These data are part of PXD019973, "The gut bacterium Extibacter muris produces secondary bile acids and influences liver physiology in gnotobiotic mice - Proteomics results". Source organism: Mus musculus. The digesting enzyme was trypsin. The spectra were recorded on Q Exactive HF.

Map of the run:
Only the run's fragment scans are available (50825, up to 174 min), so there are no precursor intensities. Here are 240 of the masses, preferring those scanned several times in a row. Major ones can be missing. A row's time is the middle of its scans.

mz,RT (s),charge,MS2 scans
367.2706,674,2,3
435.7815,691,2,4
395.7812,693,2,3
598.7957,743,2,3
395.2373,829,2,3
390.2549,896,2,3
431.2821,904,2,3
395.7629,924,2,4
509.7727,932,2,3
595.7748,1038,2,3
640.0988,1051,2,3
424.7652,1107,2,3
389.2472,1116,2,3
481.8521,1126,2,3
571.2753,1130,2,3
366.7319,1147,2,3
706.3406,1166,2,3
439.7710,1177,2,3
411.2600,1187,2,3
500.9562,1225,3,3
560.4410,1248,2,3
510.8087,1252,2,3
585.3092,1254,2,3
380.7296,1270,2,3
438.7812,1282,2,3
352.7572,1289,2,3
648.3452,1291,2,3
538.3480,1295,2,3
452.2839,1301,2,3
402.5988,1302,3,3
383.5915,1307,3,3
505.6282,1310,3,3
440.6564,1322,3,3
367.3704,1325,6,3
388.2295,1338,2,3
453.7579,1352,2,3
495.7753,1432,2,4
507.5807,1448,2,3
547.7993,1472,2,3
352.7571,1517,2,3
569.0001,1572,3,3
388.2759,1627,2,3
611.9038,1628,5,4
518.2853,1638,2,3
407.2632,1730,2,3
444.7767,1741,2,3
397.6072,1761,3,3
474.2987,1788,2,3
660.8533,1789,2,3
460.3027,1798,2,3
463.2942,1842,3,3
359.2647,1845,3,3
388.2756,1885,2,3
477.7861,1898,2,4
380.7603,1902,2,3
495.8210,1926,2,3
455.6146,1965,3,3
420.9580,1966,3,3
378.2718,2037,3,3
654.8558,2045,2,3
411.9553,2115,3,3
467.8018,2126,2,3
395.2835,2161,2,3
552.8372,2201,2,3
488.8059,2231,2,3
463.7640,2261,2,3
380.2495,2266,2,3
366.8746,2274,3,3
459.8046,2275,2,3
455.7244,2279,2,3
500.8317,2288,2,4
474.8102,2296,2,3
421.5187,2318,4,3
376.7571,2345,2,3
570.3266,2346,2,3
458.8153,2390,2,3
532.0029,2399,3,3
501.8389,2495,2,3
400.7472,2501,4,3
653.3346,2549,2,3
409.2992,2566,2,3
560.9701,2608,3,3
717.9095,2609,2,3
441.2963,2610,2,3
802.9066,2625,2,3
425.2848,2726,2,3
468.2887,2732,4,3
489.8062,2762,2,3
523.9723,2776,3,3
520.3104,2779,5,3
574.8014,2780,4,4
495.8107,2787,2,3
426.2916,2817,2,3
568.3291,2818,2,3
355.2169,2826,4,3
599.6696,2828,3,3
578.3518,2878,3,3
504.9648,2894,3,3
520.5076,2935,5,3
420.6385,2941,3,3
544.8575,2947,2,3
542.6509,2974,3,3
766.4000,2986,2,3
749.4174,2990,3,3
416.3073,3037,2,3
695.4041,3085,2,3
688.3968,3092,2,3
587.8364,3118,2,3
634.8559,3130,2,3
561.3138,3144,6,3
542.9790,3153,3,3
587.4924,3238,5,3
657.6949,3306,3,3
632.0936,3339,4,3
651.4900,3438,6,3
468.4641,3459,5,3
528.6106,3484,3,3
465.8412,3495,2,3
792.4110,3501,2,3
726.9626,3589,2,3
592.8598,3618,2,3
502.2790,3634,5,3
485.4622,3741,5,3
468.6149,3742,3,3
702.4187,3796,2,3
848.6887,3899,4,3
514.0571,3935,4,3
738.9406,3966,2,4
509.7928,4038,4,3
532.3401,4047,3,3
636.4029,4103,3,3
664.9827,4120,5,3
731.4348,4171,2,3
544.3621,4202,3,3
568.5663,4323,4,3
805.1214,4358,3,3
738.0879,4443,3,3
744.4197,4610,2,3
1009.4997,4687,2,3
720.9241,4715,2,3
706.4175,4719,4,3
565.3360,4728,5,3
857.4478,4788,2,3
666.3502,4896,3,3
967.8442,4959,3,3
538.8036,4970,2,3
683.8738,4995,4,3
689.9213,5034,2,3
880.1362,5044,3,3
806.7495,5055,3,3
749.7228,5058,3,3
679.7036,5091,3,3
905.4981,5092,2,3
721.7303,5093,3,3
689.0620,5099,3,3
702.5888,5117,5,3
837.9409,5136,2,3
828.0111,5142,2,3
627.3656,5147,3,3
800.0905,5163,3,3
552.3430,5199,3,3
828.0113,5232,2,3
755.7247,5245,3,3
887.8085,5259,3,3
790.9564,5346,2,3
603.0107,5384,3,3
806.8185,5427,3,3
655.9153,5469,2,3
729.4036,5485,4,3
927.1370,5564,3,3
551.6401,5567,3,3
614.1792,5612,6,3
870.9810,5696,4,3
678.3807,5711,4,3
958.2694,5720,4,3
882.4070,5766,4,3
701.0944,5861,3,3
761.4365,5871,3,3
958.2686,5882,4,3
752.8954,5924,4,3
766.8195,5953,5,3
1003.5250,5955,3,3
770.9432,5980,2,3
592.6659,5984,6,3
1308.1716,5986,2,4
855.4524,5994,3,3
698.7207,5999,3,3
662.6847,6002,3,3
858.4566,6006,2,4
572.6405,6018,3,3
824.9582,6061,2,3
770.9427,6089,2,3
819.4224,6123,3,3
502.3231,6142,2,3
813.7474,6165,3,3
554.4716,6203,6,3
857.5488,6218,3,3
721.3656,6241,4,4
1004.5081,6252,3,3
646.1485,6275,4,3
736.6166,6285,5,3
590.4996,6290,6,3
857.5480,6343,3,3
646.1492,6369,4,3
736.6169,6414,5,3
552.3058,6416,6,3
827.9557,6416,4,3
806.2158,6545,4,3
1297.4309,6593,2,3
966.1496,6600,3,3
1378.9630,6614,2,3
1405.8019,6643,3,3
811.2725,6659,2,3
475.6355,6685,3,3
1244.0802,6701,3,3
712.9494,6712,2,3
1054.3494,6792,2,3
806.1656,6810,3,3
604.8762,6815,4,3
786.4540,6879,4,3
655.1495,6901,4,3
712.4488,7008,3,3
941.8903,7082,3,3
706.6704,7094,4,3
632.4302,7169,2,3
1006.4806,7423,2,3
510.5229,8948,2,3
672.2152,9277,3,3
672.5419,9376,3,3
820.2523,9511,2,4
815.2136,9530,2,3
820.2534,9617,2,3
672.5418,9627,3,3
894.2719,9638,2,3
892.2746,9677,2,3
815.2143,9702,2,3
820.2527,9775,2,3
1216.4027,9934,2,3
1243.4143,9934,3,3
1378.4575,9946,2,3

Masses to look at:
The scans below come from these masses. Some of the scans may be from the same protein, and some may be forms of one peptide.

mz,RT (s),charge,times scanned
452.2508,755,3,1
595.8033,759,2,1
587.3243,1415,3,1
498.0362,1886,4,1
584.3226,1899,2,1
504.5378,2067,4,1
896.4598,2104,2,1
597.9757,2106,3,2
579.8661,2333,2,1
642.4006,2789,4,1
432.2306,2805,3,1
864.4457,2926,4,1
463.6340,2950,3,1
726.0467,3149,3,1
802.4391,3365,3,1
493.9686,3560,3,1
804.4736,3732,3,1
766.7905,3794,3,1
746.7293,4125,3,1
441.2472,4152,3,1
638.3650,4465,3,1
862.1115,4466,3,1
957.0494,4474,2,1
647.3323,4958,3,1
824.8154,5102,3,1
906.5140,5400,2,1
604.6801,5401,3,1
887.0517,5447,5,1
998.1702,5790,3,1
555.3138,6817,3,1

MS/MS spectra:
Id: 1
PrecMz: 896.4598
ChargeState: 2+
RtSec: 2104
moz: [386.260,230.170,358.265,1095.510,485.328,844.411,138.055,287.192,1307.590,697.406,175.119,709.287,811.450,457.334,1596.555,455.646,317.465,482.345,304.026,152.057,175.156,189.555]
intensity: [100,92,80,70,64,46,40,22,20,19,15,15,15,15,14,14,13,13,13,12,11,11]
Assignments: {"y1": 175.119, "y8": 844.411, "y10": 1095.510, "y12": 1307.590, "b1": 287.192, "b2": 386.260, "b3": 485.328, "b5": 697.406, "b6": 811.450, "a2": 358.265, "a3": 457.334, "intact tag": 230.170}
Proposed peptide: [TMT6plex]-GVVPDNHPNC[Carbamidomethyl]VGAAR
Confidence in the match: near certain, 99%
Source protein: 2-hydroxyacyl-CoA lyase 1 (Hacl1, Q9QXE0)

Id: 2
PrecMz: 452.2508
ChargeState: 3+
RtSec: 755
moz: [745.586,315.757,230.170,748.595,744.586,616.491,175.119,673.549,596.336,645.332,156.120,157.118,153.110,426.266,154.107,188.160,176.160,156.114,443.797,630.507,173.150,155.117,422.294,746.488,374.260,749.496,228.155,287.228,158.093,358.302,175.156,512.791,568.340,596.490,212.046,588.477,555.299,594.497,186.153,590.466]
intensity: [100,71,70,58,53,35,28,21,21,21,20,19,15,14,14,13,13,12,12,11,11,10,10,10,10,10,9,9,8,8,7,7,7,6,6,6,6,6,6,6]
Assignments: {"y1": 175.119, "y7": 645.332, "b10^2+": 555.299, "y1-NH3": 158.093, "b2-NH3": 426.266, "b4-NH3": 596.336, "intact tag": 230.170}
Proposed peptide: [TMT6plex]-GRP[Oxidation]GPP[Oxidation]GTAGAR
Confidence in the match: toss-up, 40%
Could also be: anything else [toss-up, 60%]
Source protein: Collagen alpha-1(I) chain (Col1a1, P11087), if the peptide is right

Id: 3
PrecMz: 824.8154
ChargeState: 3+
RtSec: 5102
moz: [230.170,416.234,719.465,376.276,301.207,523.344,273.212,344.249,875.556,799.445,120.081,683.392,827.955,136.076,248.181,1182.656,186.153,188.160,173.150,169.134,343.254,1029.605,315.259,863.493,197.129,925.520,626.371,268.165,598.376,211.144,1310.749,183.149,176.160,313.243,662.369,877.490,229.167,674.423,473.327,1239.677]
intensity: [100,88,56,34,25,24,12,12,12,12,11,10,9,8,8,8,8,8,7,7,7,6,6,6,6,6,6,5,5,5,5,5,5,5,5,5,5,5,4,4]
Assignments: {"y1": 376.276, "y2": 523.344, "y4": 719.465, "y6": 875.556, "y8^2+": 674.423, "b1": 301.207, "b2": 416.234, "b4": 626.371, "b5": 683.392, "b7": 925.520, "b11^2+": 799.445, "b12^2+": 827.955, "b13^2+": 877.490, "a1": 273.212, "a4": 598.376, "int. VP-CO": 169.134, "int. PL-CO": 183.149, "int. VP": 197.129, "int. PL": 211.144, "int. PLG": 268.165, "imm. F": 120.081, "intact tag": 230.170}
Proposed peptide: [TMT6plex]-ADPLGLEAEK[TMT6plex]DGVPVFK[TMT6plex]
Confidence in the match: near certain, 99%
Source protein: Cytosolic 10-formyltetrahydrofolate dehydrogenase (Aldh1l1, Q8R0Y6)

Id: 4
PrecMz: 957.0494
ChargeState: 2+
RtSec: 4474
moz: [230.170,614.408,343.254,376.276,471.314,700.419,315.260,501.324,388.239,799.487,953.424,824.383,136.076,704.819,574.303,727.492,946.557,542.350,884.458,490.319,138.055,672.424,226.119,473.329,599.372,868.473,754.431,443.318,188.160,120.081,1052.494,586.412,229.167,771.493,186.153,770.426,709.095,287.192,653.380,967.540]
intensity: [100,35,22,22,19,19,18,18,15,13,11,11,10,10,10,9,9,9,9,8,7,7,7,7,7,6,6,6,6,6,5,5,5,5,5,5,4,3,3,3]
Assignments: {"y1": 376.276, "y2": 490.319, "y3": 653.380, "y4": 754.431, "y5": 868.473, "y6": 967.540, "b1": 343.254, "b2": 471.314, "b3": 542.350, "b4": 599.372, "b5": 700.419, "b6": 799.487, "b7": 946.557, "a1": 315.260, "a2": 443.318, "a5": 672.424, "a6": 771.493, "imm. F": 120.081, "imm. Y": 136.076, "intact tag": 230.170}
Proposed peptide: [TMT6plex]-LQAGTVFVNTYNK[TMT6plex]
Confidence in the match: near certain, 99%
Source protein: Cytosolic 10-formyltetrahydrofolate dehydrogenase (Aldh1l1, Q8R0Y6)

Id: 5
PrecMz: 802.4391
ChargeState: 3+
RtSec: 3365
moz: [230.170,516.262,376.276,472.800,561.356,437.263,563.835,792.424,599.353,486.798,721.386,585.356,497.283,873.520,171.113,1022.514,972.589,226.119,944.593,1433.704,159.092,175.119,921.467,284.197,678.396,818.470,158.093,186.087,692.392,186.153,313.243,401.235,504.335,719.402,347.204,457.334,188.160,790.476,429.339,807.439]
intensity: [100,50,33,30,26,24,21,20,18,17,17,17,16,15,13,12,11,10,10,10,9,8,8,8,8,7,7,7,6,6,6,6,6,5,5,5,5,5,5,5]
Assignments: {"y1": 376.276, "y2": 504.335, "y3": 561.356, "y4": 721.386, "y5": 792.424, "y6": 921.467, "y7": 1022.514, "y11": 1433.704, "b2": 401.235, "b3": 516.262, "b4": 873.520, "b4^2+": 437.263, "b5": 972.589, "b5^2+": 486.798, "b7^2+": 563.835, "b8^2+": 599.353, "b9^2+": 692.392, "b11^2+": 807.439, "a5": 944.593, "int. GQ-CO": 158.093, "int. GQ": 186.087, "int. PGA": 226.119, "int. K[TMT6plex]V-CO": 429.339, "int. K[TMT6plex]V": 457.334, "imm. W": 159.092, "intact tag": 230.170}
Proposed peptide: [TMT6plex]-GNDK[TMT6plex]VPGAWTEAC[Carbamidomethyl]GQK[TMT6plex]
Confidence in the match: very likely, 90%
Source protein: Cytosolic 10-formyltetrahydrofolate dehydrogenase (Aldh1l1, Q8R0Y6)

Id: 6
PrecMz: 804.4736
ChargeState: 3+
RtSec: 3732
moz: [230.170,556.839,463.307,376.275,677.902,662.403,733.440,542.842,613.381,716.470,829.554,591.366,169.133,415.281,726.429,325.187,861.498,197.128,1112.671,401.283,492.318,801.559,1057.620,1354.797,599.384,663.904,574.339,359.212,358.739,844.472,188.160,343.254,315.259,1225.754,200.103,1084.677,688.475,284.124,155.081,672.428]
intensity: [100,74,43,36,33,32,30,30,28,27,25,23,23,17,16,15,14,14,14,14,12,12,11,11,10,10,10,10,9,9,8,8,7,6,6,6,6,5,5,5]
Assignments: {"y1": 376.275, "y2": 463.307, "y3": 591.366, "y4": 662.403, "y5": 733.440, "y6": 861.498, "y8": 1057.620, "b1": 359.212, "b2": 716.470, "b2^2+": 358.739, "b3": 829.554, "b3^2+": 415.281, "b5^2+": 492.318, "b6": 1112.671, "b6^2+": 556.839, "b7": 1225.754, "b7^2+": 613.381, "b8": 1354.797, "b8^2+": 677.902, "b9^2+": 726.429, "y3-NH3": 574.339, "y6-NH3": 844.472, "a2": 688.475, "a3": 801.559, "a6": 1084.677, "int. PG": 155.081, "int. PV-CO": 169.133, "int. PV": 197.128, "int. QA": 200.103, "int. PGE": 284.124, "int. PVQ": 325.187, "intact tag": 230.170}
Proposed peptide: [TMT6plex]-EK[TMT6plex]LPGELEPVQAAQSK[TMT6plex]
Confidence in the match: near certain, 99%
Source protein: Eukaryotic translation initiation factor 3 subunit G (Eif3g, Q9Z1D1)

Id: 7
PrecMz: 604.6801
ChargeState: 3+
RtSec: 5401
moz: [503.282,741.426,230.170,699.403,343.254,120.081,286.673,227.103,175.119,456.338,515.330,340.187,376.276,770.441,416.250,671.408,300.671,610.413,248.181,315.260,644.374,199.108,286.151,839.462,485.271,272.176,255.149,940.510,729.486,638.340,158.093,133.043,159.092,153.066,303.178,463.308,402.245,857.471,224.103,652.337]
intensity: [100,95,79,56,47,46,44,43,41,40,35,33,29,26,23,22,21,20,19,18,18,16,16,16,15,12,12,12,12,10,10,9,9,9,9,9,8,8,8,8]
Assignments: {"y1": 175.119, "y2": 303.178, "y3": 402.245, "y4": 515.330, "y5": 644.374, "y6": 741.426, "b1": 416.250, "b2": 503.282, "b4": 699.403, "b5": 770.441, "b6": 857.471, "y1-NH3": 158.093, "y2-NH3": 286.151, "b2-H2O": 485.271, "b6-H2O": 839.462, "b7-H2O": 940.510, "a4": 671.408, "int. PE-CO": 199.108, "int. PE": 227.103, "int. LPE": 340.187, "imm. W": 159.092, "intact tag": 230.170}
Proposed peptide: [TMT6plex]-WSPVASTLPELVQR
Confidence in the match: near certain, 99%
Source protein: Dynactin subunit 2 (Dctn2, Q99KJ8)

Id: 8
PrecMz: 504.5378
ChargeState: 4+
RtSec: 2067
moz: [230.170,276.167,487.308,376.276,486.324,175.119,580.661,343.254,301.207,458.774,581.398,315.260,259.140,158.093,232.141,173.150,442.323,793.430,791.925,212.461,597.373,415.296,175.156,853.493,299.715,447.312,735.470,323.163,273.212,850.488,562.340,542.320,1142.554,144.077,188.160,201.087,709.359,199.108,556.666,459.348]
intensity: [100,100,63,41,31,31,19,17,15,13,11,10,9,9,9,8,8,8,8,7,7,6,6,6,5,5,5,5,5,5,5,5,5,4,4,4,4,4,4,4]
Assignments: {"y1": 175.119, "y2": 276.167, "y11^2+": 709.359, "b1": 343.254, "b2": 442.323, "b3^2+": 299.715, "b11^3+": 542.320, "b12^3+": 580.661, "y1-NH3": 158.093, "y2-NH3": 259.140, "b3-NH3": 581.398, "b5-NH3": 735.470, "a1": 315.260, "intact tag": 230.170}
Proposed peptide: [TMT6plex]-IVRPGAEGK[TMT6plex]EEDTR
Confidence in the match: very likely, 90%
Source protein: Protein OS-9 (Os9, Q8K2C7)

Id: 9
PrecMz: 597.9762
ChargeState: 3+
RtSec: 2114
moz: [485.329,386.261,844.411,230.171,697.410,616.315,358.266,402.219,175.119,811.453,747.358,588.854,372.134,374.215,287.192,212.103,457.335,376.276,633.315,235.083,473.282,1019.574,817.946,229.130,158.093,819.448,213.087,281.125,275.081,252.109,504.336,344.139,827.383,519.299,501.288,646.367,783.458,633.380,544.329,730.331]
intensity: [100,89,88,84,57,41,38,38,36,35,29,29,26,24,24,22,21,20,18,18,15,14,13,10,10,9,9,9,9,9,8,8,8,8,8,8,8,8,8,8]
Same neutral mass as scan 1, in a different charge state and at about the same time. Shared peaks include that scan's b1, b2, b3, b5, b6, y1 and y8.
Assignments: {"y1": 175.119, "y4": 374.215, "y5": 473.282, "y6": 633.315, "y7": 747.358, "y8": 844.411, "b1": 287.192, "b2": 386.261, "b3": 485.329, "b5": 697.410, "b6": 811.453, "y1-NH3": 158.093, "y2-NH3": 229.130, "y7-NH3": 730.331, "y8-NH3": 827.383, "a2": 358.266, "a3": 457.335, "a6": 783.458, "int. PN": 212.103, "int. PD": 213.087, "int. NH": 252.109, "int. NC[Carbamidomethyl]": 275.081, "int. PNC[Carbamidomethyl]": 372.134, "intact tag": 230.171}
Proposed peptide: [TMT6plex]-GVVPDNHPNC[Carbamidomethyl]VGAAR
Confidence in the match: near certain, 99%
Source protein: 2-hydroxyacyl-CoA lyase 1 (Hacl1, Q9QXE0)

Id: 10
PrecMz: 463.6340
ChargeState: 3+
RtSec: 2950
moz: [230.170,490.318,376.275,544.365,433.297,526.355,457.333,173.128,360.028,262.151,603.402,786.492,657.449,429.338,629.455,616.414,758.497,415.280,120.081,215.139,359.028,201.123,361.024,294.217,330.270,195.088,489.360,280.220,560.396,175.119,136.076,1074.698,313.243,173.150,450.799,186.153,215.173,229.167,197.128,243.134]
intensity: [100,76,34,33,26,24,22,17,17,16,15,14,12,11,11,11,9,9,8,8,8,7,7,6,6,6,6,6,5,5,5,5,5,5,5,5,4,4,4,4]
Assignments: {"y1": 376.275, "y2": 433.297, "y3": 490.318, "y4": 603.402, "b2": 457.333, "b2^2+": 229.167, "b3": 544.365, "b4": 657.449, "b5": 786.492, "b3-H2O": 526.355, "a1": 330.270, "a2": 429.338, "a4": 629.455, "a5": 758.497, "int. SL-CO": 173.128, "int. SL": 201.123, "int. LE-CO": 215.139, "int. LE": 243.134, "intact tag": 230.170}
Proposed peptide: K[TMT6plex]VSLELGGK[TMT6plex]
Confidence in the match: very likely, 95%
Source protein: Cytosolic 10-formyltetrahydrofolate dehydrogenase (Aldh1l1, Q8R0Y6) (or a close relative)

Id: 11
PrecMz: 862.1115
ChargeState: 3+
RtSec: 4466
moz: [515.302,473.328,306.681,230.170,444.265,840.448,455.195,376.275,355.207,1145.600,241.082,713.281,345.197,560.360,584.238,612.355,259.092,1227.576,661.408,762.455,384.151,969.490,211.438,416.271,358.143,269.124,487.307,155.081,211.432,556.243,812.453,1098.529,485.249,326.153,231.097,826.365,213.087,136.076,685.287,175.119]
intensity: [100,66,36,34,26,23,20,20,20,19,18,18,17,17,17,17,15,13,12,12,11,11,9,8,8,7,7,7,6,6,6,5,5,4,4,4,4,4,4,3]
Assignments: {"y1": 376.275, "y2": 473.328, "y3": 560.360, "y4": 661.408, "y5": 762.455, "y9": 1145.600, "b1": 345.197, "b2": 444.265, "b3": 515.302, "b4": 612.355, "b6": 840.448, "b7": 969.490, "b8": 1098.529, "b9": 1227.576, "a2": 416.271, "a3": 487.307, "a6": 812.453, "int. PG": 155.081, "int. EE-CO": 231.097, "int. EE-H2O": 241.082, "int. EE": 259.092, "int. PGN": 269.124, "int. PPM": 326.153, "int. PME": 358.143, "int. PGND": 384.151, "int. PPME": 455.195, "int. PPMEE": 584.238, "int. PPMEEE": 713.281, "intact tag": 230.170}
Proposed peptide: [TMT6plex]-DVAPPMEEEIVPGNDTTSPK[TMT6plex]
Confidence in the match: near certain, 99%
Source protein: Microtubule-associated protein 4 (Map4, P27546)

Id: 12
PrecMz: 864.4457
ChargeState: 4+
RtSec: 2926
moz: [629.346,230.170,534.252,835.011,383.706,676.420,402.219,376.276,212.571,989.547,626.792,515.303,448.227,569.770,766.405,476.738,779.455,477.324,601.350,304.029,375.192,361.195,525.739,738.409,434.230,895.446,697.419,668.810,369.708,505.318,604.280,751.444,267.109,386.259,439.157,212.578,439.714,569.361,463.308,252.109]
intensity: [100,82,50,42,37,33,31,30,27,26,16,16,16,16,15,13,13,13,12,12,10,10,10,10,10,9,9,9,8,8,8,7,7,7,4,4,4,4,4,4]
Assignments: {"y1": 376.276, "y2": 477.324, "y4": 676.420, "y7": 989.547, "y11^2+": 779.455, "b2": 402.219, "b3": 515.303, "b4": 629.346, "b5": 766.405, "b5^2+": 383.706, "b6": 895.446, "b6^2+": 448.227, "b7^2+": 476.738, "b8^2+": 534.252, "b9^2+": 569.770, "b10^2+": 626.792, "b5-NH3^2+": 375.192, "b6-NH3^2+": 439.714, "b8-NH3^2+": 525.739, "a4": 601.350, "a5": 738.409, "int. NH": 252.109, "int. HE": 267.109, "int. HEGD": 439.157, "int. GGPK[TMT6plex]": 569.361, "intact tag": 230.170}
Proposed peptide: [TMT6plex]-GDLNHEGDANTSGTGLEGGPK[TMT6plex]PTDAQTK[TMT6plex]
Confidence in the match: near certain, 99%
Source protein: Tether containing UBX domain for GLUT4 (Aspscr1, Q8VBT9)

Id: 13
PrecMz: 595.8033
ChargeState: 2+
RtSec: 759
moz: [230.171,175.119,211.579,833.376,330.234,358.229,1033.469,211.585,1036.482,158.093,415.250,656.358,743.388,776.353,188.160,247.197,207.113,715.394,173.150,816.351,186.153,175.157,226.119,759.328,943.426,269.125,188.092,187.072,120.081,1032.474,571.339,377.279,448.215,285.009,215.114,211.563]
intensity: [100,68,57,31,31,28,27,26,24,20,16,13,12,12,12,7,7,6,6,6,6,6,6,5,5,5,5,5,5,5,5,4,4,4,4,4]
Assignments: {"y1": 175.119, "y4": 448.215, "y8": 776.353, "y9": 833.376, "b1": 358.229, "b2": 415.250, "b5": 656.358, "b6": 743.388, "y1-NH3": 158.093, "y8-NH3": 759.328, "y9-NH3": 816.351, "a1": 330.234, "a6": 715.394, "int. GE": 187.072, "intact tag": 230.171}
Proposed peptide: [TMT6plex]-QGPSGSSGER
Confidence in the match: near certain, 99%
Source protein: Collagen alpha-1(I) chain (Col1a1, P11087)

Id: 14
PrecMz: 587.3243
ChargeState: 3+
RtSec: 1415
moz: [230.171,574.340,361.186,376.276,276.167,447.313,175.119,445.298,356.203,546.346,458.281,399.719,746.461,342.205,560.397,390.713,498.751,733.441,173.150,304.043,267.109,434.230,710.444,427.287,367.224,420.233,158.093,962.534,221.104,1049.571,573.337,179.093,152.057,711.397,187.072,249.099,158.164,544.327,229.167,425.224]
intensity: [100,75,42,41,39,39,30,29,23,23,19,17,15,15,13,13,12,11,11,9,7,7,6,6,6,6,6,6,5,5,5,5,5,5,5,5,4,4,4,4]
Assignments: {"y1": 376.276, "y2": 447.313, "y3": 560.397, "y5": 746.461, "y7": 962.534, "y8": 1049.571, "b2": 445.298, "b3": 574.340, "b4": 711.397, "b4^2+": 356.203, "b5^2+": 399.719, "b2-H2O": 427.287, "b5-H2O^2+": 390.713, "b6-H2O^2+": 434.230, "b7-H2O^2+": 498.751, "a3": 546.346, "int. EG": 187.072, "int. EH-H2O": 249.099, "int. EH": 267.109, "intact tag": 230.171}
Proposed peptide: K[TMT6plex]SEHSSEGELAK[TMT6plex]
Confidence in the match: likely, 65%
Could also be: [TMT6plex]-KSEHSSEGELAK[TMT6plex] [long shot, 30%]
Source protein: Basigin (Bsg, P18572)

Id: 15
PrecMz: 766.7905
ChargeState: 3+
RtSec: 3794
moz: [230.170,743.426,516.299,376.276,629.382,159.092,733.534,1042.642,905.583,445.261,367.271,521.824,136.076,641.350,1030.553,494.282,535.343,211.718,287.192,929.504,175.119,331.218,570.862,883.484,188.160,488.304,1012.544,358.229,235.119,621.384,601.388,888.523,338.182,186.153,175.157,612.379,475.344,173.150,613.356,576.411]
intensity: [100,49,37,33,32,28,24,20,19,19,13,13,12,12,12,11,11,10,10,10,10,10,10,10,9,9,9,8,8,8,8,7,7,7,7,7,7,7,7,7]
Assignments: {"y1": 376.276, "y2": 733.534, "y2^2+": 367.271, "y4": 905.583, "y5": 1042.642, "y5^2+": 521.824, "b1": 287.192, "b2": 358.229, "b3": 445.261, "b4": 516.299, "b5": 629.382, "b6": 743.426, "b7": 929.504, "b8": 1030.553, "b8-H2O": 1012.544, "a4": 488.304, "a5": 601.388, "imm. W": 159.092, "intact tag": 230.170}
Proposed peptide: [TMT6plex]-GASAINWTLIHGDK[TMT6plex]K[TMT6plex]
Confidence in the match: near certain, 99%
Source protein: Cytosolic 10-formyltetrahydrofolate dehydrogenase (Aldh1l1, Q8R0Y6)

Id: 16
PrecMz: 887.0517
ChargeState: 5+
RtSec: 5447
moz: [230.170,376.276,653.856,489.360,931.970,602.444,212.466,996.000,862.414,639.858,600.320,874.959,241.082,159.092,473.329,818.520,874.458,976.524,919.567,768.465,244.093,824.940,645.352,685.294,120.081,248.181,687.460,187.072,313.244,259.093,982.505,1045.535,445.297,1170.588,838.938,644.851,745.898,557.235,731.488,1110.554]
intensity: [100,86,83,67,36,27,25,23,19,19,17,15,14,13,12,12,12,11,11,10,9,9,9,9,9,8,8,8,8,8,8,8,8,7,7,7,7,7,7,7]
Assignments: {"y1": 376.276, "y2": 489.360, "y3": 602.444, "y4": 731.488, "y5": 818.520, "y6": 919.567, "y9^2+": 768.465, "y13^2+": 976.524, "b4": 600.320, "b6": 862.414, "b8^2+": 653.856, "b10^2+": 745.898, "b11^2+": 838.938, "b12^2+": 874.458, "b13^2+": 931.970, "b14^2+": 996.000, "b15^2+": 1045.535, "b8-H2O^2+": 644.851, "int. AD": 187.072, "int. EE-H2O": 241.082, "int. DQ": 244.093, "int. EE": 259.093, "int. SK[TMT6plex]": 445.297, "int. PSWAD": 557.235, "int. PSWADQ": 685.294, "imm. F": 120.081, "imm. W": 159.092, "intact tag": 230.170, "b8-H2O^2+ M+1": 645.352, "b12^2+ M+1": 874.959}
Proposed peptide: [TMT6plex]-PTGDFDSK[TMT6plex]PSWADQVEEEGEDDK[TMT6plex]C[Carbamidomethyl]VTSELLK[TMT6plex] with an M+3 precursor
Confidence in the match: near certain, 99%
Source protein: Eukaryotic translation initiation factor 3 subunit G (Eif3g, Q9Z1D1)

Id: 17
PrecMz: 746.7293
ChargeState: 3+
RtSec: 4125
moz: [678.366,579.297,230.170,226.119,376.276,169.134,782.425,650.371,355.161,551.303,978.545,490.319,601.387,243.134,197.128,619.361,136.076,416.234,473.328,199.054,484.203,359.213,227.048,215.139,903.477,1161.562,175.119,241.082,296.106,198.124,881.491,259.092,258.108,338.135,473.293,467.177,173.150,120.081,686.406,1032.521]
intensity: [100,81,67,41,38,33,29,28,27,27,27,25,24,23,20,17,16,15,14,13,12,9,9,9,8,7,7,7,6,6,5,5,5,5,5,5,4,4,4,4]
Assignments: {"y1": 376.276, "y2": 490.319, "y3": 619.361, "y4": 782.425, "y5": 881.491, "y6": 978.545, "b1": 359.213, "b2": 416.234, "b3": 579.297, "b4": 678.366, "b6": 903.477, "b7": 1032.521, "b8": 1161.562, "y2-NH3": 473.293, "a3": 551.303, "a4": 650.371, "int. VP-CO": 169.134, "int. VP": 197.128, "int. PQ-CO": 198.124, "int. PQ": 226.119, "int. EE-H2O": 241.082, "int. QE": 258.108, "int. EE": 259.092, "int. PQE": 355.161, "int. PQEE": 484.203, "imm. Y": 136.076, "intact tag": 230.170}
Proposed peptide: [TMT6plex]-EGYVPQEEVPVYENK[TMT6plex]
Confidence in the match: near certain, 99%
Source protein: Partner of Y14 and mago (Pym1, Q8CHP5)

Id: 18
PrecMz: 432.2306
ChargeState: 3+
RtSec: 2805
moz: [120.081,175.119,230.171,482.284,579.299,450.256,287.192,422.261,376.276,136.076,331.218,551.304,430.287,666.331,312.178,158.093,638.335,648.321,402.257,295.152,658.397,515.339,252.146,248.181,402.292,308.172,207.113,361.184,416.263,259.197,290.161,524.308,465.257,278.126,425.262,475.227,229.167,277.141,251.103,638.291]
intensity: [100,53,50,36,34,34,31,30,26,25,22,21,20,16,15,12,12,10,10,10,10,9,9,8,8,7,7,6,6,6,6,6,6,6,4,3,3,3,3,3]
Assignments: {"y1": 175.119, "y2": 312.178, "y3": 425.262, "y4": 482.284, "b1": 287.192, "b2": 450.256, "b3": 579.299, "b4": 666.331, "y1-NH3": 158.093, "y2-NH3": 295.152, "y4-NH3": 465.257, "b4-H2O": 648.321, "a1": 259.197, "a2": 422.261, "a3": 551.304, "a4": 638.335, "int. GIH": 308.172, "imm. F": 120.081, "imm. Y": 136.076, "intact tag": 230.171}
Proposed peptide: [TMT6plex]-GYESFGIHR
Confidence in the match: near certain, 99%
Source protein: 1,4-alpha-glucan-branching enzyme (Gbe1, Q9D6Y9)

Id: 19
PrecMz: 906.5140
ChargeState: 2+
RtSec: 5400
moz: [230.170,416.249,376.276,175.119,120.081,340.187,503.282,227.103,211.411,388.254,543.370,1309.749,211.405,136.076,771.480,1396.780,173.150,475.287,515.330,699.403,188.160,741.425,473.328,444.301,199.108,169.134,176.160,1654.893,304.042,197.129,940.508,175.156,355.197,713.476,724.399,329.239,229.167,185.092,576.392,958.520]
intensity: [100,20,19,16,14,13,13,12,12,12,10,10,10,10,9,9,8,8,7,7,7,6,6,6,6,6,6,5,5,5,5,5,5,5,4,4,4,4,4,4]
The same neutral mass as scan 7, in a different charge state and at about the same time. Recurring here: scan 7's b1, b2, b4, y1, y4 and y6.
Assignments: {"y1": 175.119, "y4": 515.330, "y6": 741.425, "y12": 1309.749, "y13": 1396.780, "b1": 416.249, "b2": 503.282, "b4": 699.403, "b7": 958.520, "y6-NH3": 724.399, "b7-H2O": 940.508, "a1": 388.254, "a2": 475.287, "int. LPE": 340.187, "int. SPVA": 355.197, "intact tag": 230.170}
Proposed peptide: [TMT6plex]-WSPVASTLPELVQR
Confidence in the match: near certain, 99%
Source protein: Dynactin subunit 2 (Dctn2, Q99KJ8)

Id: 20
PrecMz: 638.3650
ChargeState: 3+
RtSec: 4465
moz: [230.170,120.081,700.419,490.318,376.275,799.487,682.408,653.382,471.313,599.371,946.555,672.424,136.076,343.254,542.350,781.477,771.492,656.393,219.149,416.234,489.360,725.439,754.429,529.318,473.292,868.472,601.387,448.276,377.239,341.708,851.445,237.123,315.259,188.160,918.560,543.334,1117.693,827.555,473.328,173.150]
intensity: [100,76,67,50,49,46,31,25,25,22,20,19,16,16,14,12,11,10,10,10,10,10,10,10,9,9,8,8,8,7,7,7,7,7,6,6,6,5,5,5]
The same neutral mass as scan 4, in a different charge state and at about the same time. The peaks in common include scan 4's b5, b6, b7, y1, y2, y3, y4 and y5.
Assignments: {"y1": 376.275, "y2": 490.318, "y3": 653.382, "y4": 754.429, "y5": 868.472, "b1": 343.254, "b2": 471.313, "b3": 542.350, "b4": 599.371, "b5": 700.419, "b6": 799.487, "b7": 946.555, "y2-NH3": 473.292, "y5-NH3": 851.445, "b5-H2O": 682.408, "b6-H2O": 781.477, "a1": 315.259, "a5": 672.424, "a6": 771.492, "a7": 918.560, "imm. F": 120.081, "imm. Y": 136.076, "intact tag": 230.170}
Proposed peptide: [TMT6plex]-LQAGTVFVNTYNK[TMT6plex]
Confidence in the match: very likely, 90%
Source protein: Cytosolic 10-formyltetrahydrofolate dehydrogenase (Aldh1l1, Q8R0Y6)

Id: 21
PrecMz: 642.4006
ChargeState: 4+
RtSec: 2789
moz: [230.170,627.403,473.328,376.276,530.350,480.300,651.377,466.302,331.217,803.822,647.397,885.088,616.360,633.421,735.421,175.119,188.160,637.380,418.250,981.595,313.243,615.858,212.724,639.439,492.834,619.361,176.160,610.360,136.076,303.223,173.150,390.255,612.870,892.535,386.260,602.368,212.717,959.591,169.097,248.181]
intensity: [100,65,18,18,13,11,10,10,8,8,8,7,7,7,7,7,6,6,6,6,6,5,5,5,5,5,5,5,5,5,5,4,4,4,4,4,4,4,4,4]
Assignments: {"y1": 376.276, "y2": 473.328, "y3": 530.350, "y4": 627.403, "y5^2+": 492.834, "y8^2+": 633.421, "b1": 331.217, "b2": 418.250, "b5": 959.591, "b5^2+": 480.300, "b8^2+": 615.858, "b9^2+": 651.377, "b11^2+": 735.421, "b13^3+": 647.397, "a1": 303.223, "a2": 390.255, "int. AP": 169.097, "int. PALK[TMT6plex]": 639.439, "intact tag": 230.170, "b8^2+ M+1": 616.360}
Proposed peptide: [TMT6plex]-TSPSK[TMT6plex]PSSAPALK[TMT6plex]PGPK[TMT6plex]
Confidence in the match: near certain, 99%
Source protein: Microtubule-associated protein 4 (Map4, P27546)

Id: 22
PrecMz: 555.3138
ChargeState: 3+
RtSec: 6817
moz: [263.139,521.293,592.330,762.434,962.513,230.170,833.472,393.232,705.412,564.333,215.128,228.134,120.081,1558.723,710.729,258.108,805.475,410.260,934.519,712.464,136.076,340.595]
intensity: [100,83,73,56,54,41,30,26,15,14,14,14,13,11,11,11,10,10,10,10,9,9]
Assignments: {"y2": 263.139, "b1": 393.232, "b2": 521.293, "b3": 592.330, "b4": 705.412, "b5": 762.434, "b6": 833.472, "b7": 962.513, "a3": 564.333, "a6": 805.475, "a7": 934.519, "int. LN": 228.134, "int. GAE": 258.108, "imm. F": 120.081, "imm. Y": 136.076, "intact tag": 230.170}
Proposed peptide: [TMT6plex]-YQALGAELNVLPF
Confidence in the match: near certain, 99%
Source protein: Cytosolic 10-formyltetrahydrofolate dehydrogenase (Aldh1l1, Q8R0Y6)

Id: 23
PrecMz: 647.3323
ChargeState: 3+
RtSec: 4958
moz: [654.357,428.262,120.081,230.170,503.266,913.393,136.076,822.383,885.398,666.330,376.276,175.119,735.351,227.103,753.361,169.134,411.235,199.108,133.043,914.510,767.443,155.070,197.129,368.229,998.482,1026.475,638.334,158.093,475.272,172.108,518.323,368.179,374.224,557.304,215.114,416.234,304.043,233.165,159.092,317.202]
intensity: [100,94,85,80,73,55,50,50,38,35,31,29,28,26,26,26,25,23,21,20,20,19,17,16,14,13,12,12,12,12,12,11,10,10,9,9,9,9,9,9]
Assignments: {"y1": 175.119, "y4": 428.262, "y5": 557.304, "y6": 654.357, "y7": 767.443, "y8": 914.510, "b1": 317.202, "b2": 374.224, "b3": 503.266, "b4": 666.330, "b5": 753.361, "b6": 913.393, "b7": 1026.475, "y1-NH3": 158.093, "y2-NH3": 215.114, "y4-NH3": 411.235, "b5-H2O": 735.351, "a3": 475.272, "a4": 638.334, "a6": 885.398, "a7": 998.482, "int. PV-CO": 169.134, "int. PV": 197.129, "int. PE-CO": 199.108, "int. PE": 227.103, "imm. F": 120.081, "imm. C(cam)": 133.043, "imm. Y": 136.076, "intact tag": 230.170}
Proposed peptide: [TMT6plex]-SGEYSC[Carbamidomethyl]IFLPEPVGR
Confidence in the match: near certain, 99%
Source protein: Basigin (Bsg, P18572)

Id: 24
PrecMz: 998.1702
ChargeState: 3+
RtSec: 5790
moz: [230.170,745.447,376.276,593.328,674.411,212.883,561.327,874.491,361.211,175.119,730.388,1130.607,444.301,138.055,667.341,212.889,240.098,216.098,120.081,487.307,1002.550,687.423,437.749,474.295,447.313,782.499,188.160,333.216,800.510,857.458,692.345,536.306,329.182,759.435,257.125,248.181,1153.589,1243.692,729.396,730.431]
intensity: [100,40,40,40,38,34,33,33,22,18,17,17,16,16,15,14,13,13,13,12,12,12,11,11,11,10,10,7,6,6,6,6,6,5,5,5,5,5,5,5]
Assignments: {"y1": 376.276, "y2": 536.306, "y3": 593.328, "y4": 730.388, "b1": 361.211, "b2": 474.295, "b3": 561.327, "b4": 674.411, "b5": 745.447, "b6": 874.491, "b7": 1002.550, "b8": 1130.607, "b9": 1243.692, "a1": 333.216, "int. QQ": 257.125, "imm. F": 120.081, "intact tag": 230.170}
Proposed peptide: [TMT6plex]-MLSLAEQQLVDC[Carbamidomethyl]AQAFNNHGC[Carbamidomethyl]K[TMT6plex]
Confidence in the match: near certain, 99%
Source protein: Pro-cathepsin H (Ctsh, P49935)

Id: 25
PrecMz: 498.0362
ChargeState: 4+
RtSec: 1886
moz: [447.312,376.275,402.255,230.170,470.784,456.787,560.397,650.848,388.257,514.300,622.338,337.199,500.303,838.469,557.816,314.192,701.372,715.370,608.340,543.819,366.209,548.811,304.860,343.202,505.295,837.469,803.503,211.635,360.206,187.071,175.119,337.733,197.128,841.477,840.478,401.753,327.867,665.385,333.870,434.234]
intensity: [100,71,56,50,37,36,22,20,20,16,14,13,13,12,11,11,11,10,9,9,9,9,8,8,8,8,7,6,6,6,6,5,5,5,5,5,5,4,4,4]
Assignments: {"y1": 376.275, "y2": 447.312, "y3": 560.397, "b2^2+": 337.733, "b3": 803.503, "b3^2+": 402.255, "b4^2+": 470.784, "b4^3+": 314.192, "b5^2+": 514.300, "b5^3+": 343.202, "b6^2+": 557.816, "b7^2+": 622.338, "b8^2+": 650.848, "b8^3+": 434.234, "b9^2+": 715.370, "b5-H2O^2+": 505.295, "b6-H2O^2+": 548.811, "int. EG": 187.071, "intact tag": 230.170}
Proposed peptide: [TMT6plex]-K[TMT6plex]SEHSSEGELAK[TMT6plex]
Confidence in the match: near certain, 99%
Source protein: Basigin (Bsg, P18572)

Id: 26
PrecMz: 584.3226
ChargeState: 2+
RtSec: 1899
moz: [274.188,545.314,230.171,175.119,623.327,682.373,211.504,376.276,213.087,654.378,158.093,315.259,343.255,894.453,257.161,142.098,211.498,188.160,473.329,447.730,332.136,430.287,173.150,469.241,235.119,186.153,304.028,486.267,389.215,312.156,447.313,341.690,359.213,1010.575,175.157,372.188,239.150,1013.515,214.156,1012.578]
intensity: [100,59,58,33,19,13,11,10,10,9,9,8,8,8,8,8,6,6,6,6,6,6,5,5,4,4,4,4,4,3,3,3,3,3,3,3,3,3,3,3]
Assignments: {"y1": 175.119, "y2": 274.188, "y3": 389.215, "y4": 486.267, "y5": 623.327, "b1": 343.255, "b2": 430.287, "b3": 545.314, "b4": 682.373, "b4^2+": 341.690, "b6": 894.453, "b6^2+": 447.730, "y1-NH3": 158.093, "y2-NH3": 257.161, "y3-NH3": 372.188, "y4-NH3": 469.241, "a1": 315.259, "a4": 654.378, "int. PD": 213.087, "int. HP": 235.119, "int. PDV": 312.156, "intact tag": 230.171}
Proposed peptide: [TMT6plex]-LSDHPDVR
Confidence in the match: near certain, 99%
Source protein: Cytosolic 10-formyltetrahydrofolate dehydrogenase (Aldh1l1, Q8R0Y6)

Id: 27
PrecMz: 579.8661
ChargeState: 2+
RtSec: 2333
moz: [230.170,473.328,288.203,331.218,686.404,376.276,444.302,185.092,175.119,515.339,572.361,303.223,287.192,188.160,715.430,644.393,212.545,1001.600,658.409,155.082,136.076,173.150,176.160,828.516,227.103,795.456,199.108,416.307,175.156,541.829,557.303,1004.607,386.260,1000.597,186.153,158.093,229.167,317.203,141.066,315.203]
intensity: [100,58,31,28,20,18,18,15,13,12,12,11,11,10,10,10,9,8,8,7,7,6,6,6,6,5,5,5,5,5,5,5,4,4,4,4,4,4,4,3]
Assignments: {"y1": 376.276, "y2": 473.328, "y4": 644.393, "y5": 715.430, "y6": 828.516, "b1": 331.218, "b2": 444.302, "b3": 515.339, "b4": 572.361, "b5": 686.404, "a1": 303.223, "a2": 416.307, "a5": 658.409, "intact tag": 230.170}
Proposed peptide: [TMT6plex]-TLAGNPK[TMT6plex]
Confidence in the match: near certain, 99%
Source protein: SH3 domain-binding glutamic acid-rich-like protein 3 (Sh3bgrl3, Q91VW3)

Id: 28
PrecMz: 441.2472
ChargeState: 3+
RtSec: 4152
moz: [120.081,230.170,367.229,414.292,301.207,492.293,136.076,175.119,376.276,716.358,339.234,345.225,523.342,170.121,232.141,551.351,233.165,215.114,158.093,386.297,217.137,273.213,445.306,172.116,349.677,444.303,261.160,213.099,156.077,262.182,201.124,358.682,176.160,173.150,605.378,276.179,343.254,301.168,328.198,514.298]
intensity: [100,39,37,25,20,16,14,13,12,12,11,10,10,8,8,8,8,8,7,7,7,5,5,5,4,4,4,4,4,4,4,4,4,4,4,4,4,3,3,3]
Assignments: {"y1": 175.119, "y2": 232.141, "y3": 345.225, "y4": 492.293, "y5": 605.378, "b1": 367.229, "b2": 514.298, "b3^2+": 301.168, "b4": 716.358, "b4^2+": 358.682, "y1-NH3": 158.093, "y2-NH3": 215.114, "y3-NH3": 328.198, "b4-H2O^2+": 349.677, "a1": 339.234, "int. IF-CO": 233.165, "int. IF": 261.160, "imm. F": 120.081, "intact tag": 230.170}
Proposed peptide: [TMT6plex]-HFSDIFLGR with an M+1 precursor
Confidence in the match: near certain, 99%
Source protein: ADP-ribosyl cyclase/cyclic ADP-ribose hydrolase 1 (Cd38, P56528)

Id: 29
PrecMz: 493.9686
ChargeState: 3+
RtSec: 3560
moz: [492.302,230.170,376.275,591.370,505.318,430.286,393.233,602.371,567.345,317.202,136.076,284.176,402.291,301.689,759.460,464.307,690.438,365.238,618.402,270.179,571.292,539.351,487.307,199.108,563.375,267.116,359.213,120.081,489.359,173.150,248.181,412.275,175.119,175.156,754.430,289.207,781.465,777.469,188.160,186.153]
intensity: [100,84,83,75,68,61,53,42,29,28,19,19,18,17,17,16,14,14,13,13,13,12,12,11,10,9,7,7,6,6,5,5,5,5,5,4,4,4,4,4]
Assignments: {"y1": 376.275, "y2": 505.318, "y3": 602.371, "y3^2+": 301.689, "b1": 393.233, "b2": 492.302, "b3": 591.370, "b4": 690.438, "b5": 777.469, "y2-H2O": 487.307, "b5-H2O": 759.460, "a1": 365.238, "a2": 464.307, "a3": 563.375, "int. TP": 199.108, "imm. Y": 136.076, "intact tag": 230.170}
Proposed peptide: [TMT6plex]-YVVVSTPEK[TMT6plex]
Confidence in the match: very likely, 90%
Source protein: Basigin (Bsg, P18572)

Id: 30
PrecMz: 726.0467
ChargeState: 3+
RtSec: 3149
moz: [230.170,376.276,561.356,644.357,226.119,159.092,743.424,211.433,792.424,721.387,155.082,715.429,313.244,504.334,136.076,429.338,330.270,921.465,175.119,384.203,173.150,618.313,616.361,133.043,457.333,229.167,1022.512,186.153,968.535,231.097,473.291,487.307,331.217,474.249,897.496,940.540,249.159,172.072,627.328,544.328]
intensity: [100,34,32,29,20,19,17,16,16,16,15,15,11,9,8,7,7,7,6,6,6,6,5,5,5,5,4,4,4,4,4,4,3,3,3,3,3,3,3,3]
Compared with scan 5, this peptide measures about 229.18 Da lighter. Shared peaks include scan 5's y1, y2, y3, y4, y5, y6 and y7. Moved by the same mass: scan 5's b4 to 644.357, b5 to 743.424.
Assignments: {"y1": 376.276, "y2": 504.334, "y3": 561.356, "y4": 721.387, "y5": 792.424, "y6": 921.465, "y7": 1022.512, "b2": 172.072, "b4": 644.357, "b5": 743.424, "b7": 897.496, "b8": 968.535, "y2-NH3": 487.307, "y3-NH3": 544.328, "b4-NH3": 627.328, "a4": 616.361, "a5": 715.429, "a8": 940.540, "int. PG": 155.082, "int. PGA": 226.119, "int. TE": 231.097, "int. K[TMT6plex]V-CO": 429.338, "int. K[TMT6plex]V": 457.333, "int. DK[TMT6plex]": 473.291, "imm. C(cam)": 133.043, "imm. W": 159.092, "intact tag": 230.170}
Proposed peptide: GNDK[TMT6plex]VPGAWTEAC[Carbamidomethyl]GQK[TMT6plex]
Confidence in the match: near certain, 99%
Source protein: Cytosolic 10-formyltetrahydrofolate dehydrogenase (Aldh1l1, Q8R0Y6)

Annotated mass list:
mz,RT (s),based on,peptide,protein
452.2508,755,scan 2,[TMT6plex]-GRP[Oxidation]GPP[Oxidation]GTAGAR (only a guess),"Col1a1, if the peptide is right"
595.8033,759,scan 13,[TMT6plex]-QGPSGSSGER,Col1a1
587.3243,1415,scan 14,K[TMT6plex]SEHSSEGELAK[TMT6plex] (site uncertain),Bsg
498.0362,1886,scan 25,[TMT6plex]-K[TMT6plex]SEHSSEGELAK[TMT6plex],Bsg
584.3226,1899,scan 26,[TMT6plex]-LSDHPDVR,Aldh1l1
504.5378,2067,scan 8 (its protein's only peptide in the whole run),[TMT6plex]-IVRPGAEGK[TMT6plex]EEDTR,Os9 (rests on one peptide)
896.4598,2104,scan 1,[TMT6plex]-GVVPDNHPNC[Carbamidomethyl]VGAAR,Hacl1
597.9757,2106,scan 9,[TMT6plex]-GVVPDNHPNC[Carbamidomethyl]VGAAR,Hacl1
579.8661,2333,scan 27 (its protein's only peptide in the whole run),[TMT6plex]-TLAGNPK[TMT6plex],Sh3bgrl3 (rests on one peptide)
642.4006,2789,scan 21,[TMT6plex]-TSPSK[TMT6plex]PSSAPALK[TMT6plex]PGPK[TMT6plex],Map4
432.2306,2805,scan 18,[TMT6plex]-GYESFGIHR,Gbe1
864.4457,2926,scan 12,[TMT6plex]-GDLNHEGDANTSGTGLEGGPK[TMT6plex]PTDAQTK[TMT6plex],Aspscr1
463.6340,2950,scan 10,K[TMT6plex]VSLELGGK[TMT6plex],Aldh1l1 (or a close relative)
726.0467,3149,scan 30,GNDK[TMT6plex]VPGAWTEAC[Carbamidomethyl]GQK[TMT6plex],Aldh1l1
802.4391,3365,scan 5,[TMT6plex]-GNDK[TMT6plex]VPGAWTEAC[Carbamidomethyl]GQK[TMT6plex],Aldh1l1
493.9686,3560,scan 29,[TMT6plex]-YVVVSTPEK[TMT6plex],Bsg
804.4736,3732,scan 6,[TMT6plex]-EK[TMT6plex]LPGELEPVQAAQSK[TMT6plex],Eif3g
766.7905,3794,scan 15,[TMT6plex]-GASAINWTLIHGDK[TMT6plex]K[TMT6plex],Aldh1l1
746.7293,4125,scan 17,[TMT6plex]-EGYVPQEEVPVYENK[TMT6plex],Pym1
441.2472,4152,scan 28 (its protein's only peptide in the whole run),[TMT6plex]-HFSDIFLGR with an M+1 precursor,Cd38 (rests on one peptide)
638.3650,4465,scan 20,[TMT6plex]-LQAGTVFVNTYNK[TMT6plex],Aldh1l1
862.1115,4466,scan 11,[TMT6plex]-DVAPPMEEEIVPGNDTTSPK[TMT6plex],Map4
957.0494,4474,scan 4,[TMT6plex]-LQAGTVFVNTYNK[TMT6plex],Aldh1l1
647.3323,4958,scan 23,[TMT6plex]-SGEYSC[Carbamidomethyl]IFLPEPVGR,Bsg
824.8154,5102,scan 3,[TMT6plex]-ADPLGLEAEK[TMT6plex]DGVPVFK[TMT6plex],Aldh1l1
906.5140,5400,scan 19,[TMT6plex]-WSPVASTLPELVQR,Dctn2
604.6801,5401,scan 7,[TMT6plex]-WSPVASTLPELVQR,Dctn2
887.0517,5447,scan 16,[TMT6plex]-PTGDFDSK[TMT6plex]PSWADQVEEEGEDDK[TMT6plex]C[Carbamidomethyl]VTSELLK[TMT6plex] with an M+3 precursor,Eif3g
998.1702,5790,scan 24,[TMT6plex]-MLSLAEQQLVDC[Carbamidomethyl]AQAFNNHGC[Carbamidomethyl]K[TMT6plex],Ctsh
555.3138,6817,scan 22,[TMT6plex]-YQALGAELNVLPF,Aldh1l1

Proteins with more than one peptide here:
- Scans 3, 4, 5, 10, 15, 20, 22, 26 and 30: 7 peptides of Cytosolic 10-formyltetrahydrofolate dehydrogenase (Aldh1l1, Q8R0Y6). These scans cover residues 39-55, 73-85, 115-129, 226-241, 637-644, 669-677 and 853-865 of its 902 residues. 1 of the peptides could also come from a close relative.
- Scans 6 and 16: 2 peptides of Eukaryotic translation initiation factor 3 subunit G (Eif3g, Q9Z1D1). These scans cover residues 2-32 and 194-209 of its 320 residues.
- Scans 11 and 21: 2 peptides of Microtubule-associated protein 4 (Map4, P27546). These scans cover residues 328-347 and 759-775 of its 1125 residues.
- Scans 14, 23, 25 and 29: 3 peptides of Basigin (Bsg, P18572). These scans cover residues 198-212, 228-239 and 278-286 of its 389 residues.